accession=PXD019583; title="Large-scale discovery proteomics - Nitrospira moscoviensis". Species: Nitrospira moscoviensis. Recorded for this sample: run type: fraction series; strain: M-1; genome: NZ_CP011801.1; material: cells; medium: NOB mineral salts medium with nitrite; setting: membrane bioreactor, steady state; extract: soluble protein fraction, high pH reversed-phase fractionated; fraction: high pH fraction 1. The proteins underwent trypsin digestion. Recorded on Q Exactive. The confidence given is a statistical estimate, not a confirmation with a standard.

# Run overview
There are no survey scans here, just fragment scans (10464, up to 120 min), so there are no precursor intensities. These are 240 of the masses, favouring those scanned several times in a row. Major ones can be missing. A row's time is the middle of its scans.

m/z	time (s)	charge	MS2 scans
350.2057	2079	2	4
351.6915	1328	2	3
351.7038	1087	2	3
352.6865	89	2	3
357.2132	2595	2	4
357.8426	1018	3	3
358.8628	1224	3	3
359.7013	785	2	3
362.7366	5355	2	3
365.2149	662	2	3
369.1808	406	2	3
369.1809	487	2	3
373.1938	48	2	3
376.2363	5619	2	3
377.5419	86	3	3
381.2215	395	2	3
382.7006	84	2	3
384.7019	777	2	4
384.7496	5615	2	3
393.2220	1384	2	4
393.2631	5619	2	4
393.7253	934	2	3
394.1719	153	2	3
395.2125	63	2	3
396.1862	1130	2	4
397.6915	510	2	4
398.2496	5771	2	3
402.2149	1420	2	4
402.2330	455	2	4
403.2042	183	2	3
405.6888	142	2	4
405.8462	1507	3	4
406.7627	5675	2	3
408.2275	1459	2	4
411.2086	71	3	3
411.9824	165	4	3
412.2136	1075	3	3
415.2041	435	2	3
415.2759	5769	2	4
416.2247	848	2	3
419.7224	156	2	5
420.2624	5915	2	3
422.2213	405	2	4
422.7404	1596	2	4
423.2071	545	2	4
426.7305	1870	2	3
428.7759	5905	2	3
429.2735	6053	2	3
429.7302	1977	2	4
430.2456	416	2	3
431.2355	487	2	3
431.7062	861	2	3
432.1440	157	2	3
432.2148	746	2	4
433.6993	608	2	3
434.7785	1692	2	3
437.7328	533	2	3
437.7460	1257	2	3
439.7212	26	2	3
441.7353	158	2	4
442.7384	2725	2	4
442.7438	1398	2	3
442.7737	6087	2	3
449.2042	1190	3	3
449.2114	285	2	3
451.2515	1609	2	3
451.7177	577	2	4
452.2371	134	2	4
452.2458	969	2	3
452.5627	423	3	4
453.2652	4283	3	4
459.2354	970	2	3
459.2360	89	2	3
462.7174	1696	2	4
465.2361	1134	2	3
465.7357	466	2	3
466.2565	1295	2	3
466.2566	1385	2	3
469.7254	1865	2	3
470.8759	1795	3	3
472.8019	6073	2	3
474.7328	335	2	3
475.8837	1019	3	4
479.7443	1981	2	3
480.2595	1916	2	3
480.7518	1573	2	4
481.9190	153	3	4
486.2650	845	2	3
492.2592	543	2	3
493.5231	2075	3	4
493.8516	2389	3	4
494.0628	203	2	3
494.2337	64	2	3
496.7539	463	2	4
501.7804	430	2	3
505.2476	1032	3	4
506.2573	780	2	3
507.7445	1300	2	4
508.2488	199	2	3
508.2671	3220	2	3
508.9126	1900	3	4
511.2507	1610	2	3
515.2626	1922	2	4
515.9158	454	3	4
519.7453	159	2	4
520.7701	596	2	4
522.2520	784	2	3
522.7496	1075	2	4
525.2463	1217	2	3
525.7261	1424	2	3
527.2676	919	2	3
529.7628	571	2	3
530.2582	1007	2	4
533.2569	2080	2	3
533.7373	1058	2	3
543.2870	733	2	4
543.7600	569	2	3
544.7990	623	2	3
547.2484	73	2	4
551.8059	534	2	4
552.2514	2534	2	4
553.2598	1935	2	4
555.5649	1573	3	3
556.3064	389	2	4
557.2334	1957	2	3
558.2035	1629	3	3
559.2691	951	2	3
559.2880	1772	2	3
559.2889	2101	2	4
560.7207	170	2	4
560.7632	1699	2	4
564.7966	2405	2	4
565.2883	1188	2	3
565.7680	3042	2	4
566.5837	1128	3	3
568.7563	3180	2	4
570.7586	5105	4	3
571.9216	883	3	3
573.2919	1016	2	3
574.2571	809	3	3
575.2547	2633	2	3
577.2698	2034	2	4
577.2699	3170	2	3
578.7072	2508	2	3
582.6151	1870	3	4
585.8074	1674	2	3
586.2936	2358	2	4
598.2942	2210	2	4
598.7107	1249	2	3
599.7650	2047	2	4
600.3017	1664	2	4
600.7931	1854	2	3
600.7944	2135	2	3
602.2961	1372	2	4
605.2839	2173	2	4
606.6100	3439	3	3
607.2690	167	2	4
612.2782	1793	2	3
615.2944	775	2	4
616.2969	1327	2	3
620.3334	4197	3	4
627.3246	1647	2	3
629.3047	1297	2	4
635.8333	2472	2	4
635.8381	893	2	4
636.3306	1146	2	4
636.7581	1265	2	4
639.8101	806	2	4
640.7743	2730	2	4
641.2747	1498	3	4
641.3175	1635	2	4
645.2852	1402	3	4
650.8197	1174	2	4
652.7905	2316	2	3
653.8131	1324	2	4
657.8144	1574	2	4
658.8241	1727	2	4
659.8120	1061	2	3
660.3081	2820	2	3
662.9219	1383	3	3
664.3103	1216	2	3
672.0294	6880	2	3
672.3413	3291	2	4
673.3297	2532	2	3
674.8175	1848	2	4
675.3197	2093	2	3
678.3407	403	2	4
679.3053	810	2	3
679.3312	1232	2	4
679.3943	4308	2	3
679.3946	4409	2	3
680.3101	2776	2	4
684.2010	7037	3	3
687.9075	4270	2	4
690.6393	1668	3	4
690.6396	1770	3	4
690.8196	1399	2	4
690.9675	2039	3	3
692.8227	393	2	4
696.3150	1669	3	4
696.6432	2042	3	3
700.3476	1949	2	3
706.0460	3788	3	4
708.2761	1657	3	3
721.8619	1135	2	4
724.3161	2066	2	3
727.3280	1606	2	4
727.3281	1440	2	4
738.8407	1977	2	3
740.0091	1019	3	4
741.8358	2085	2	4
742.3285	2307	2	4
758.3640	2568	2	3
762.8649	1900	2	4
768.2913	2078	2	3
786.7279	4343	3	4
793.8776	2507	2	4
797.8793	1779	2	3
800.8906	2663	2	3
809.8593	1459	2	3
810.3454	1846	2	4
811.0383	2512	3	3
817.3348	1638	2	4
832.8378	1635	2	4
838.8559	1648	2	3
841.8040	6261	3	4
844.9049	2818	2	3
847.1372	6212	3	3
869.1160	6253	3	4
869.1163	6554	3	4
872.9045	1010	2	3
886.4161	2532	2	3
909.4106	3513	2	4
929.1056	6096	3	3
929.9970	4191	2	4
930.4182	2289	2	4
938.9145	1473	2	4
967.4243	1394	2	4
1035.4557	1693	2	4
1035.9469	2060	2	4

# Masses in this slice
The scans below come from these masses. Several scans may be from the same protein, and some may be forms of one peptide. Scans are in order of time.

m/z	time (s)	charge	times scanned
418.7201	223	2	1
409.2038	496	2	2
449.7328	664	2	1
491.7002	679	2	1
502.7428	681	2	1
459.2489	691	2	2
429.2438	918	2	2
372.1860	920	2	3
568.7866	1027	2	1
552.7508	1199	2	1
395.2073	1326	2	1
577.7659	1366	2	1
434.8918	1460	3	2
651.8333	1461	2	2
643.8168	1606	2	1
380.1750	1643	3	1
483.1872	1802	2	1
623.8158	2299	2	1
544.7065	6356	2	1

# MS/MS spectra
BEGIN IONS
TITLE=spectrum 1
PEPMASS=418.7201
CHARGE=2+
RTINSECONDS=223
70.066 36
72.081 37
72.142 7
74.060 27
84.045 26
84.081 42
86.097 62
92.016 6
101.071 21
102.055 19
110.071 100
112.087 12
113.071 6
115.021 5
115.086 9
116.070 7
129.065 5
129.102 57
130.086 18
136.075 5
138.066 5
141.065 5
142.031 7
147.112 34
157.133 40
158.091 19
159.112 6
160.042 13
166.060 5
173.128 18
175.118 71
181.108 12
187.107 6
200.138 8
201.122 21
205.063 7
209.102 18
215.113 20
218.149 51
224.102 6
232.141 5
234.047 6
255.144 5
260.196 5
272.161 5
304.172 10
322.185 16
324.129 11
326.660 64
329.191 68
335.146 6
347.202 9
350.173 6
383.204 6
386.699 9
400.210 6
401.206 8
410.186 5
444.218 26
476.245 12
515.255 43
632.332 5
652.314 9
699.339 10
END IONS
Match: AIHAN(+0.98)GPR
Assignment confidence: secure
Could also be: none close
Fragment matches: 175.118 is y1, 329.191 is y3, 444.218 is y4, 515.255 is y5, 652.314 is y6, 326.660 is y6(2+), 383.204 is y7(2+), 322.185 is b3, 158.091 is y1-NH3, 255.144 is y2-NH3, 304.172 is b3-H2O, 157.133 is a2, 181.108 is int. HA-CO, 209.102 is int. HA, 324.129 is int. HAN(+0.98), 70.066 is Imm-P, 86.097 is Imm-L/I, 110.071 is Imm-H, 112.087 is Imm-R-NH3

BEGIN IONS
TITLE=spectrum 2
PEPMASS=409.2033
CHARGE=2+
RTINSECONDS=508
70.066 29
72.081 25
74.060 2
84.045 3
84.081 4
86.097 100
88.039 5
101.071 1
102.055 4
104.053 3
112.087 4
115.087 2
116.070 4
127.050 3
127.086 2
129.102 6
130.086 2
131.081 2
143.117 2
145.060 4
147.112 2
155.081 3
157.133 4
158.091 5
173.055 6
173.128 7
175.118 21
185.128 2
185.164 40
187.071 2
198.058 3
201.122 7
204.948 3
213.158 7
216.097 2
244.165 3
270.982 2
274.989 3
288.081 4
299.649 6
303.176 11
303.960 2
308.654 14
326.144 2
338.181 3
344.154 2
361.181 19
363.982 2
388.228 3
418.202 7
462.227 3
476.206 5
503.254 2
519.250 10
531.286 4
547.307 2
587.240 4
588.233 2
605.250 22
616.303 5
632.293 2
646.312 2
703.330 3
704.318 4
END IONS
Match: LVEDGER
Assignment confidence: secure
Could also be: none close
Fragment matches: 175.118 is y1, 361.181 is y3, 476.206 is y4, 605.250 is y5, 704.318 is y6, 213.158 is b2, 158.091 is y1-NH3, 344.154 is y3-NH3, 587.240 is y5-H2O, 185.164 is a2, 187.071 is int. GE, 72.081 is Imm-V, 84.045 is Imm-E-H2O, 86.097 is Imm-L/I, 88.039 is Imm-D, 102.055 is Imm-E, 112.087 is Imm-R-NH3
Probable second peptide in the scan: DGDLDGAR (2+, m/z 409.68): 173.055 is b2, 288.081 is b3, 303.176 is y3, 418.202 is y4, 531.286 is y5, 646.312 is y6, 703.330 is y7

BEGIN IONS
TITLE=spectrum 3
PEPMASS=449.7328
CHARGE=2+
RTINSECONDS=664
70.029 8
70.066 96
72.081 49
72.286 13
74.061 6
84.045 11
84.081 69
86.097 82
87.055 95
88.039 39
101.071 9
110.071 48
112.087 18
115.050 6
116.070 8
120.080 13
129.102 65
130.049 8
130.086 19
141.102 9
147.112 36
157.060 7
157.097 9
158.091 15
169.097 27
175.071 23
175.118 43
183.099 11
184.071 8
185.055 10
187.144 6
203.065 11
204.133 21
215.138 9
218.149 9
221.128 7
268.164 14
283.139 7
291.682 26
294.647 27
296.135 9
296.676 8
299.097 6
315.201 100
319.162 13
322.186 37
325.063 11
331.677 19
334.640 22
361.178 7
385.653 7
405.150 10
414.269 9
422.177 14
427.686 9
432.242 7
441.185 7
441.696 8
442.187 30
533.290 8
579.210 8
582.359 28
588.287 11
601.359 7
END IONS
Match: DSNPAVPAK
Assignment confidence: secure
Could also be: none close
Fragment matches: 147.112 is y1, 218.149 is y2, 315.201 is y3, 414.269 is y4, 582.359 is y6, 291.682 is y6(2+), 203.065 is b2, 129.102 is y1-H2O, 130.086 is y1-NH3, 185.055 is b2-H2O, 299.097 is b3-H2O, 88.039 is a1, 175.071 is a2, 268.164 is int. PAV, 283.139 is int. NPA, 70.066 is Imm-P, 72.081 is Imm-V, 84.081 is Imm-K-NH3, 87.055 is Imm-N

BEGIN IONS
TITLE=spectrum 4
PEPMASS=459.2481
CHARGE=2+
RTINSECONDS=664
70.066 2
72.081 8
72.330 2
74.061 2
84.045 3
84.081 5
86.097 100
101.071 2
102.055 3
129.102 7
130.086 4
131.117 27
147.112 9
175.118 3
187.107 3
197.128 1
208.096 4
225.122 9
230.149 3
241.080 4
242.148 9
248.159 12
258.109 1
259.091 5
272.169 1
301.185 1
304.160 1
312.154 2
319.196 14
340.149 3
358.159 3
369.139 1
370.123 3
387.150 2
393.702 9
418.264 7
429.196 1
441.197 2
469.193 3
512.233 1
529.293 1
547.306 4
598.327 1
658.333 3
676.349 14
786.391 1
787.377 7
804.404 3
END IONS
Match: LQEEVATK
Assignment confidence: secure
Could also be: none close
Fragment matches: 147.112 is y1, 248.159 is y2, 319.196 is y3, 418.264 is y4, 547.306 is y5, 676.349 is y6, 804.404 is y7, 242.148 is b2, 129.102 is y1-H2O, 130.086 is y1-NH3, 230.149 is y2-H2O, 301.185 is y3-H2O, 529.293 is y5-H2O, 658.333 is y6-H2O, 786.391 is y7-H2O, 787.377 is y7-NH3, 393.702 is y7-H2O(2+), 225.122 is b2-NH3, 241.080 is int. EE-H2O, 258.109 is int. QE, 259.091 is int. EE, 340.149 is int. EEV-H2O, 358.159 is int. EEV, 369.139 is int. QEE-H2O, 387.150 is int. QEE, 429.196 is int. EEVA, 72.081 is Imm-V, 74.061 is Imm-T, 84.045 is Imm-E-H2O, 84.081 is Imm-K-NH3, 86.097 is Imm-L/I, 101.071 is Imm-Q, 102.055 is Imm-E

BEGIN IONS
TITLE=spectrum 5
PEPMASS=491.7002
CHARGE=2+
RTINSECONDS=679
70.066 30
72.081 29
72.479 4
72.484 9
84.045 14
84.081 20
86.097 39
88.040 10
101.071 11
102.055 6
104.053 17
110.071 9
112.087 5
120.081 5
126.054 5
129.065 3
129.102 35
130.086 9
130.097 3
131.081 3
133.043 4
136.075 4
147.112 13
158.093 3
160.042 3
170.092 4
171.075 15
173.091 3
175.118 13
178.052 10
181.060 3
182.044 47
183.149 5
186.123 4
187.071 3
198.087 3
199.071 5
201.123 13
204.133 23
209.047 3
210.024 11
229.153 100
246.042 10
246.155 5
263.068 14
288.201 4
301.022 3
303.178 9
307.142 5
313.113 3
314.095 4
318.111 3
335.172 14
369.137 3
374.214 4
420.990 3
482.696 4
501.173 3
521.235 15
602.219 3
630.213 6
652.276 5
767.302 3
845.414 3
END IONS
Match: QSDMGEMGK
Assignment confidence: secure
Could also be: none close
Fragment matches: 147.112 is y1, 204.133 is y2, 335.172 is y3, 521.235 is y5, 652.276 is y6, 767.302 is y7, 129.102 is y1-H2O, 130.086 is y1-NH3, 186.123 is y2-H2O, 198.087 is b2-H2O, 199.071 is b2-NH3, 313.113 is b3-H2O, 314.095 is b3-NH3, 501.173 is b5-H2O, 630.213 is b6-H2O, 101.071 is a1, 482.696 is precursor-H2O(2+), 84.045 is Imm-E-H2O, 84.081 is Imm-K-NH3, 88.040 is Imm-D, 102.055 is Imm-E, 104.053 is Imm-M

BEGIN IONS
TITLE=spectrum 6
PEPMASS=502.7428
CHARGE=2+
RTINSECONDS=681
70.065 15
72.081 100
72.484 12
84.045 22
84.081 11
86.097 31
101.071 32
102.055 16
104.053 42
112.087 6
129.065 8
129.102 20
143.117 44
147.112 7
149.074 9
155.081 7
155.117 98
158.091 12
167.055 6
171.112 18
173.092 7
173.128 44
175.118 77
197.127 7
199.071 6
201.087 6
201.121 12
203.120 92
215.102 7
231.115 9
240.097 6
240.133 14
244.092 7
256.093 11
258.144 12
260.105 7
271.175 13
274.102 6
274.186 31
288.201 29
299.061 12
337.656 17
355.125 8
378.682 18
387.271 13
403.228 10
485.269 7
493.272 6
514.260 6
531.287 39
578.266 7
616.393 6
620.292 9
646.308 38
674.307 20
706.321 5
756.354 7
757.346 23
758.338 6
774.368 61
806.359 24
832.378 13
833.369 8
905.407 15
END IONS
Match: VMQDQEVR
Assignment confidence: secure
Could also be: none close
Fragment matches: 175.118 is y1, 274.186 is y2, 403.228 is y3, 531.287 is y4, 646.308 is y5, 774.368 is y6, 905.407 is y7, 231.115 is b2, 158.091 is y1-NH3, 514.260 is y4-NH3, 756.354 is y6-H2O, 757.346 is y6-NH3, 378.682 is y6-H2O(2+), 203.120 is a2, 244.092 is int. QD, 260.105 is int. MQ, 72.081 is Imm-V, 84.045 is Imm-E-H2O, 101.071 is Imm-Q, 102.055 is Imm-E, 104.053 is Imm-M, 112.087 is Imm-R-NH3

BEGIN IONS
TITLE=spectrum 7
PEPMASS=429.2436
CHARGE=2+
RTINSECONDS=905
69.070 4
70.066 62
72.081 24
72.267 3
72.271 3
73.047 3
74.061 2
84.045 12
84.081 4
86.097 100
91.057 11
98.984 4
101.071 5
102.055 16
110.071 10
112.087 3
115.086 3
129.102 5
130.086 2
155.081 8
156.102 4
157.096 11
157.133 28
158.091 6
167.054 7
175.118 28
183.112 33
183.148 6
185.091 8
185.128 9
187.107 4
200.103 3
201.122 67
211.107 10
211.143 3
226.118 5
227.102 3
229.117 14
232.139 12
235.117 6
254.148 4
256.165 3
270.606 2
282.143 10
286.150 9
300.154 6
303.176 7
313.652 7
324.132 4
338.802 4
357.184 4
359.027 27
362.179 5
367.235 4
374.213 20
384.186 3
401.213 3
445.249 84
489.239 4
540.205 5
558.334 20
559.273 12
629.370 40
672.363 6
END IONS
Match: EVAIAAQR
Assignment confidence: secure
Could also be: none close
Fragment matches: 175.118 is y1, 303.176 is y2, 374.213 is y3, 445.249 is y4, 558.334 is y5, 629.370 is y6, 229.117 is b2, 300.154 is b3, 158.091 is y1-NH3, 286.150 is y2-NH3, 357.184 is y3-NH3, 211.107 is b2-H2O, 282.143 is b3-H2O, 102.055 is a1, 201.122 is a2, 157.133 is int. AI-CO, 185.128 is int. AI, 200.103 is int. AQ, 256.165 is int. AIA, 72.081 is Imm-V, 84.045 is Imm-E-H2O, 86.097 is Imm-L/I, 101.071 is Imm-Q, 112.087 is Imm-R-NH3

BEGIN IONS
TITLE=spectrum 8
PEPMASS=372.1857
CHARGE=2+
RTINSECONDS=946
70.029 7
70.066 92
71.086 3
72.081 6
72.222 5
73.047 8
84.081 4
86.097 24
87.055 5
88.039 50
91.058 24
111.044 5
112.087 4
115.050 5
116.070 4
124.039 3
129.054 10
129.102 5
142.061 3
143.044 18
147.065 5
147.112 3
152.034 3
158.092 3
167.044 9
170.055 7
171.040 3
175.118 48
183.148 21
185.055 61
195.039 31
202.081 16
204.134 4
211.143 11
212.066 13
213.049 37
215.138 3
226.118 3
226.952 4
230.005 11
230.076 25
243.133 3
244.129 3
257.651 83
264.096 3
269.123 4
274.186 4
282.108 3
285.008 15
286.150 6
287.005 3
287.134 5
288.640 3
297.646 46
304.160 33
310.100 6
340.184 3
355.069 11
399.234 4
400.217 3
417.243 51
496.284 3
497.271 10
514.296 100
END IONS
Match: not identified

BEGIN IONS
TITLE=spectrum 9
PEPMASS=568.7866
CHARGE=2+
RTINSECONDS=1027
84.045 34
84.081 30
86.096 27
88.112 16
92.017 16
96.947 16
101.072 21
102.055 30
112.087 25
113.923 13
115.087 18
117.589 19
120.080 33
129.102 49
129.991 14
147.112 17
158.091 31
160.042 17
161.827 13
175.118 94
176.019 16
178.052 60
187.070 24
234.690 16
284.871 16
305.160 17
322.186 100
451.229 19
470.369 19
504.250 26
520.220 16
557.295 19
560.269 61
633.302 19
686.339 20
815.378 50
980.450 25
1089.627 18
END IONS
Match: RVETAEEFR
Assignment confidence: probable
Could also be: none close
Fragment matches: 175.118 is y1, 322.186 is y2, 451.229 is y3, 980.450 is y8, 557.295 is b5, 686.339 is b6, 815.378 is b7, 158.091 is y1-NH3, 305.160 is y2-NH3, 633.302 is y5-H2O, 560.269 is precursor-NH3(2+), 84.045 is Imm-E-H2O, 102.055 is Imm-E, 112.087 is Imm-R-NH3, 120.080 is Imm-F

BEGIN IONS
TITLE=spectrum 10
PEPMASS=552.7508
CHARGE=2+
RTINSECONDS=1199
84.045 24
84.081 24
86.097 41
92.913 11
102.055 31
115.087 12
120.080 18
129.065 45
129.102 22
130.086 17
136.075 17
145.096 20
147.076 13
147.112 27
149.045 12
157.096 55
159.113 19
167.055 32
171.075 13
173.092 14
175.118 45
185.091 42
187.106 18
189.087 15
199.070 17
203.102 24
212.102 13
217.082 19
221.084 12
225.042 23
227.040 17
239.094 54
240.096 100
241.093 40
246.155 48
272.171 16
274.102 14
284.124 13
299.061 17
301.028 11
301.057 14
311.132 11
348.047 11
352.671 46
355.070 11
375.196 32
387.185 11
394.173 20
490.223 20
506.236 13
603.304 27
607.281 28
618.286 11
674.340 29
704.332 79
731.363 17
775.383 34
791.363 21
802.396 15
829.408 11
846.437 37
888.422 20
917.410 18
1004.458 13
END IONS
Match: ESPSPTMAER
Assignment confidence: secure
Could also be: none close
Fragment matches: 175.118 is y1, 375.196 is y3, 506.236 is y4, 607.281 is y5, 704.332 is y6, 352.671 is y6(2+), 791.363 is y7, 888.422 is y8, 217.082 is b2, 387.185 is y7-H2O(2+), 199.070 is b2-H2O, 102.055 is a1, 189.087 is a2, 84.045 is Imm-E-H2O

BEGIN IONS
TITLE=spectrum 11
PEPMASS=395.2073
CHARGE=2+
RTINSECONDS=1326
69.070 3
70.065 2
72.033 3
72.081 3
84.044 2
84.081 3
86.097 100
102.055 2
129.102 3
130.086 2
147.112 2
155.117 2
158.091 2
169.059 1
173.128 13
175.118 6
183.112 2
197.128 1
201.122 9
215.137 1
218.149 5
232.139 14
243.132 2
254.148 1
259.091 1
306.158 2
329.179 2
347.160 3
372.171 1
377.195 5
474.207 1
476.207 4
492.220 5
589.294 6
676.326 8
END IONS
Match: ISLEDGR
Assignment confidence: probable
Could also be: none close
Fragment matches: 175.118 is y1, 232.139 is y2, 476.207 is y4, 589.294 is y5, 676.326 is y6, 201.122 is b2, 158.091 is y1-NH3, 183.112 is b2-H2O, 173.128 is a2, 215.137 is int. LE-CO, 243.132 is int. LE, 84.044 is Imm-E-H2O, 86.097 is Imm-L/I, 102.055 is Imm-E

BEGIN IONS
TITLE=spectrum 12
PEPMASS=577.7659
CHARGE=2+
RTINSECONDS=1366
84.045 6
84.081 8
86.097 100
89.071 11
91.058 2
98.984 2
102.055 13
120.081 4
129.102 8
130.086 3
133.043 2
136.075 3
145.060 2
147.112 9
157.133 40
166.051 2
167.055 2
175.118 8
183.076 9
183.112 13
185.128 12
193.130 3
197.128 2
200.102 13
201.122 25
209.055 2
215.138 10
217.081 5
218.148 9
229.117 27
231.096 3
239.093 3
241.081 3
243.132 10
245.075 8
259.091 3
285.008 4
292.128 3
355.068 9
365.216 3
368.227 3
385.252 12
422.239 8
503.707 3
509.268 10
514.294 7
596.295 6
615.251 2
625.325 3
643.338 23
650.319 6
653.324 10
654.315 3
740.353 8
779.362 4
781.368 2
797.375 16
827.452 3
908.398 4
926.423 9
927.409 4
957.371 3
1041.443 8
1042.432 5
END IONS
Match: LDEGSGSSGFAK
Assignment confidence: secure
Could also be: none close
Fragment matches: 147.112 is y1, 218.148 is y2, 365.216 is y3, 422.239 is y4, 509.268 is y5, 596.295 is y6, 653.324 is y7, 740.353 is y8, 797.375 is y9, 926.423 is y10, 1041.443 is y11, 229.117 is b2, 129.102 is y1-H2O, 130.086 is y1-NH3, 779.362 is y9-H2O, 908.398 is y10-H2O, 201.122 is a2, 145.060 is int. GS, 217.081 is int. DE-CO, 245.075 is int. DE, 292.128 is int. SGF, 84.045 is Imm-E-H2O, 84.081 is Imm-K-NH3, 86.097 is Imm-L/I, 102.055 is Imm-E, 120.081 is Imm-F

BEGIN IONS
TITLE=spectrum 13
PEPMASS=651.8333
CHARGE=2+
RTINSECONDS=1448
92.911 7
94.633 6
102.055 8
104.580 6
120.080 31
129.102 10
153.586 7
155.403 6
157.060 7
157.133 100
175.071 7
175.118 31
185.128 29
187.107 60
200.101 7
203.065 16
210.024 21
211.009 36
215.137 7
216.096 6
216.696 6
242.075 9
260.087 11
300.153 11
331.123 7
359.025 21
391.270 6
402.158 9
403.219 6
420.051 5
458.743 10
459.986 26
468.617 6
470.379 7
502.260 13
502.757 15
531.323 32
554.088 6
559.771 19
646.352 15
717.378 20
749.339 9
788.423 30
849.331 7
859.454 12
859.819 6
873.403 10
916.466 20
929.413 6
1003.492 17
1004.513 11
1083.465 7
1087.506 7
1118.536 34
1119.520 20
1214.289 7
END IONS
Match: AIDSGAAADKLDR
Assignment confidence: secure
Could also be: none close
Fragment matches: 175.118 is y1, 531.323 is y4, 646.352 is y5, 717.378 is y6, 788.423 is y7, 859.454 is y8, 458.743 is y9(2+), 502.260 is y10(2+), 1118.536 is y11, 559.771 is y11(2+), 185.128 is b2, 300.153 is b3, 157.133 is a2, 175.071 is int. DS-CO, 200.101 is int. GAA, 203.065 is int. DS, 216.096 is int. SGA, 242.075 is int. DSG-H2O, 260.087 is int. DSG, 331.123 is int. DSGA, 502.757 is y10(2+) iso1

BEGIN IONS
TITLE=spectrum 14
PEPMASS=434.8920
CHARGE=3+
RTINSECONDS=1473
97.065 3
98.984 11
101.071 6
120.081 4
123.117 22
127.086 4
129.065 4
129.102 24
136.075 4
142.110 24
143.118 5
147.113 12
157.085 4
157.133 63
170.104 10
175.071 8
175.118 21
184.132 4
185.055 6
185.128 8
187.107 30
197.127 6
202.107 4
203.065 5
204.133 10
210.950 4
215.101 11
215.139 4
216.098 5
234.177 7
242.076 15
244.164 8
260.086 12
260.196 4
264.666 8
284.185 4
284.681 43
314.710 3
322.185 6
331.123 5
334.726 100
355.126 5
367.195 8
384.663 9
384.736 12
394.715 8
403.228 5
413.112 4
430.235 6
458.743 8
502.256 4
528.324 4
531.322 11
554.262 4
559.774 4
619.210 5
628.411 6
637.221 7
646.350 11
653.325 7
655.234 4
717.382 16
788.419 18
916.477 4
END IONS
Same neutral mass as scan 13, at another charge and at about the same time. The peaks in common include scan 13's y1, y4, y5, y6, y7, y9(2+), y10(2+) and y11(2+).
Match: AIDSGAAADKLDR
Assignment confidence: secure
Could also be: none close
Fragment matches: 175.118 is y1, 403.228 is y3, 531.322 is y4, 646.350 is y5, 717.382 is y6, 788.419 is y7, 394.715 is y7(2+), 430.235 is y8(2+), 916.477 is y9, 458.743 is y9(2+), 502.256 is y10(2+), 559.774 is y11(2+), 185.128 is b2, 157.133 is a2, 216.098 is int. SGA, 242.076 is int. DSG-H2O, 260.086 is int. DSG, 331.123 is int. DSGA

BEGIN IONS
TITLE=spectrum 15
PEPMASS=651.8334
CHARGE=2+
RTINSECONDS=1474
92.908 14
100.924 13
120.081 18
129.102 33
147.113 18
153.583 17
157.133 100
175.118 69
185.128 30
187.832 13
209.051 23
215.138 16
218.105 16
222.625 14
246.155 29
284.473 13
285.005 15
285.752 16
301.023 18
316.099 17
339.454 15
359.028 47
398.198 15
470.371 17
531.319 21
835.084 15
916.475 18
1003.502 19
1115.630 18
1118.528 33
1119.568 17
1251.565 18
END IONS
The same precursor as scan 13 and at about the same time. Recurring here: scan 13's b2, y1, y4 and y11.
Match: AIDSGAAADKLDR
Assignment confidence: probable
Could also be: none close
Fragment matches: 175.118 is y1, 531.319 is y4, 916.475 is y9, 1003.502 is y10, 1118.528 is y11, 185.128 is b2, 157.133 is a2

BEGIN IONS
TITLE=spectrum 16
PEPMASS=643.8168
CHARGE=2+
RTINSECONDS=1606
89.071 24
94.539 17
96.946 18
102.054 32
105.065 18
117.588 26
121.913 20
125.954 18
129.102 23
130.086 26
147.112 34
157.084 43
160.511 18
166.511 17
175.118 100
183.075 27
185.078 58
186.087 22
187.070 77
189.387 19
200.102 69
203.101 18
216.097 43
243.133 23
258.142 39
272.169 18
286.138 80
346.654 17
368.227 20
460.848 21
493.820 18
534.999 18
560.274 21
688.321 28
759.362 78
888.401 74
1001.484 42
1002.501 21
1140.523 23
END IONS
Match: GEVLEAQAQADR
Assignment confidence: secure
Could also be: none close
Fragment matches: 175.118 is y1, 560.274 is y5, 688.321 is y6, 759.362 is y7, 888.401 is y8, 1001.484 is y9, 187.070 is b2, 286.138 is b3, 258.142 is a3, 102.054 is Imm-E

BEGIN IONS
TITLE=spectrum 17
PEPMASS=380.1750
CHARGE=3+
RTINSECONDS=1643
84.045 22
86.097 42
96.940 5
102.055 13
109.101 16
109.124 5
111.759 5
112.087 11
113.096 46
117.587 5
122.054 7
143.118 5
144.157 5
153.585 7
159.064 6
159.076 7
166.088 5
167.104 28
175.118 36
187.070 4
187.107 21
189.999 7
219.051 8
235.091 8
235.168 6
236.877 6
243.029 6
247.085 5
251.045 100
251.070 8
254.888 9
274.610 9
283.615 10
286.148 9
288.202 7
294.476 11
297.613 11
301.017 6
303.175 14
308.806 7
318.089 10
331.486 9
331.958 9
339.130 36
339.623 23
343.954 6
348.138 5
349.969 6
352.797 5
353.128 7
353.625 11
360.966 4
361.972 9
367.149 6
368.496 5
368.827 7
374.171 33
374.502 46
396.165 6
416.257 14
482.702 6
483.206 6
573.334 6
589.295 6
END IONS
Match: no confident match

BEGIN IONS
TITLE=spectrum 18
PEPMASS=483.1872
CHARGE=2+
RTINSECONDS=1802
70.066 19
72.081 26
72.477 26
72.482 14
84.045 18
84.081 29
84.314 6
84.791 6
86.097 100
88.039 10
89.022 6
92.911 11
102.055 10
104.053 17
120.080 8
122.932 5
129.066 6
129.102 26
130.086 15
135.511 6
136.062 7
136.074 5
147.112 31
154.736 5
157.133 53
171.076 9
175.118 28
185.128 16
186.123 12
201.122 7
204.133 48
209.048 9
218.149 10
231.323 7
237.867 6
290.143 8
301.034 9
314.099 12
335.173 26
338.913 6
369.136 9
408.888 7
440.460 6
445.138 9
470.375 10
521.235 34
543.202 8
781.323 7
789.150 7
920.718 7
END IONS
Against scan 5, the neutral mass is about 17.03 Da lighter. Recurring here: scan 5's y1, y2, y3 and y5.
Match: (-17.03)-QSDMGEMGK
Assignment confidence: secure
Could also be: none close
Fragment matches: 147.112 is y1, 204.133 is y2, 335.173 is y3, 521.235 is y5, 314.099 is b3, 445.138 is b4, 129.102 is y1-H2O, 130.086 is y1-NH3, 186.123 is y2-H2O, 84.045 is a1, 171.076 is a2, 84.081 is Imm-K-NH3, 88.039 is Imm-D, 102.055 is Imm-E, 104.053 is Imm-M

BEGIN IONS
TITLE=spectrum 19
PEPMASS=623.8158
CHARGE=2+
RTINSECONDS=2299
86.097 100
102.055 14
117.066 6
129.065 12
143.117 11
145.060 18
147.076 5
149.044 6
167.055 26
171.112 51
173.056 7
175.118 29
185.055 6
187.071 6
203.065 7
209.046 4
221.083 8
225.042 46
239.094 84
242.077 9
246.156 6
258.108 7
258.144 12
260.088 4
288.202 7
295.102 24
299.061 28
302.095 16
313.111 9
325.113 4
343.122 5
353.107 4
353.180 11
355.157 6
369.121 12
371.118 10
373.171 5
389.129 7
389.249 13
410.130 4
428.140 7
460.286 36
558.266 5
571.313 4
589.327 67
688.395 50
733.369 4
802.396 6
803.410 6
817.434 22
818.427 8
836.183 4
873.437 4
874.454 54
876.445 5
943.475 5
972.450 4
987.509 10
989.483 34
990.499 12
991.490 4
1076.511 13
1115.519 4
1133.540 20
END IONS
Match: LGSN(+0.98)GEVEATIR
Assignment confidence: secure
Could also be: none close
Fragment matches: 175.118 is y1, 288.202 is y2, 389.249 is y3, 460.286 is y4, 589.327 is y5, 688.395 is y6, 817.434 is y7, 874.454 is y8, 989.483 is y9, 1076.511 is y10, 1133.540 is y11, 171.112 is b2, 258.144 is b3, 373.171 is b4, 571.313 is y5-H2O, 972.450 is y9-NH3, 1115.519 is y11-H2O, 558.266 is y11-H2O(2+), 355.157 is b4-H2O, 143.117 is a2, 117.066 is int. GS-CO, 145.060 is int. GS, 173.056 is int. N(+0.98)G, 185.055 is int. SN(+0.98)-H2O, 187.071 is int. GE, 203.065 is int. SN(+0.98), 242.077 is int. GSN(+0.98)-H2O, 260.088 is int. GSN(+0.98), 302.095 is int. N(+0.98)GE, 389.129 is int. SN(+0.98)GE, 86.097 is Imm-L/I, 102.055 is Imm-E

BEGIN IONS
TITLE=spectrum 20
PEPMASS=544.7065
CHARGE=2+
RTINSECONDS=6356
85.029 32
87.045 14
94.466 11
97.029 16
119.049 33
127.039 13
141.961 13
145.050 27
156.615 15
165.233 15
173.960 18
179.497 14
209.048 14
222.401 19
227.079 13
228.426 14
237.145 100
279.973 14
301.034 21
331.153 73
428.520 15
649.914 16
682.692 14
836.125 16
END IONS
Match: unassigned

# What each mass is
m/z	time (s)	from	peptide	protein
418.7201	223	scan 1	AIHAN(+0.98)GPR	atoC
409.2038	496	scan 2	LVEDGER	Outer membrane lipoprotein-sorting protein (A0A0K2GAB4)
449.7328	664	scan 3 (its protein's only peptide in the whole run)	DSNPAVPAK	Uncharacterized protein (A0A0K2GFN5) (rests on one peptide)
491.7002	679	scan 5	QSDMGEMGK	Outer membrane lipoprotein-sorting protein (A0A0K2GAB4)
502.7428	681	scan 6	VMQDQEVR	atoC
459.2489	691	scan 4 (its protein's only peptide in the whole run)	LQEEVATK	fur (rests on one peptide)
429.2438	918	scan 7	EVAIAAQR	Putative Outer membrane efflux protein (A0A0K2GI97)
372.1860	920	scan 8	no label	-
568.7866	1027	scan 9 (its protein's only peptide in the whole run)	RVETAEEFR	Oxygen sensor histidine kinase NreB (A0A0K2GDQ6) (rests on one peptide)
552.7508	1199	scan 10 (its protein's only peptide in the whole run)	ESPSPTMAER	Putative PP-loop ATPase, YdaO type (A0A0K2GGT5) (rests on one peptide)
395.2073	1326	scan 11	ISLEDGR	Outer membrane lipoprotein-sorting protein (A0A0K2GAB4)
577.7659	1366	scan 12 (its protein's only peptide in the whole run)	LDEGSGSSGFAK	Type II secretion system protein GspN (A0A0K2GCE7) (rests on one peptide)
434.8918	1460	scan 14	AIDSGAAADKLDR	trpD
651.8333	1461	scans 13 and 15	AIDSGAAADKLDR	trpD
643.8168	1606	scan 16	GEVLEAQAQADR	Putative Outer membrane efflux protein (A0A0K2GI97)
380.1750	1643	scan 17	no label	-
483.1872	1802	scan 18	(-17.03)-QSDMGEMGK	Outer membrane lipoprotein-sorting protein (A0A0K2GAB4)
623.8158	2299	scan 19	LGSN(+0.98)GEVEATIR	Outer membrane lipoprotein-sorting protein (A0A0K2GAB4)
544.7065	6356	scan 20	no label	-

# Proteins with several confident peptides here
- Scans 1 and 6: 2 peptides of Acetoacetate metabolism regulatory protein AtoC (atoC, A0A0K2G9H9). These scans cover residues 184-191 and 259-266 of its 467 residues.
- Scans 2, 5, 11, 18 and 19: 4 peptides of Outer membrane lipoprotein-sorting protein (NITMOv2_1466, A0A0K2GAB4). These scans cover residues 139-147, 176-182, 219-230 and 261-267 of its 294 residues.
- Scans 7 and 16: 2 peptides of Putative Outer membrane efflux protein (NITMOv2_4293, A0A0K2GI97). These scans cover residues 245-252 and 369-380 of its 492 residues.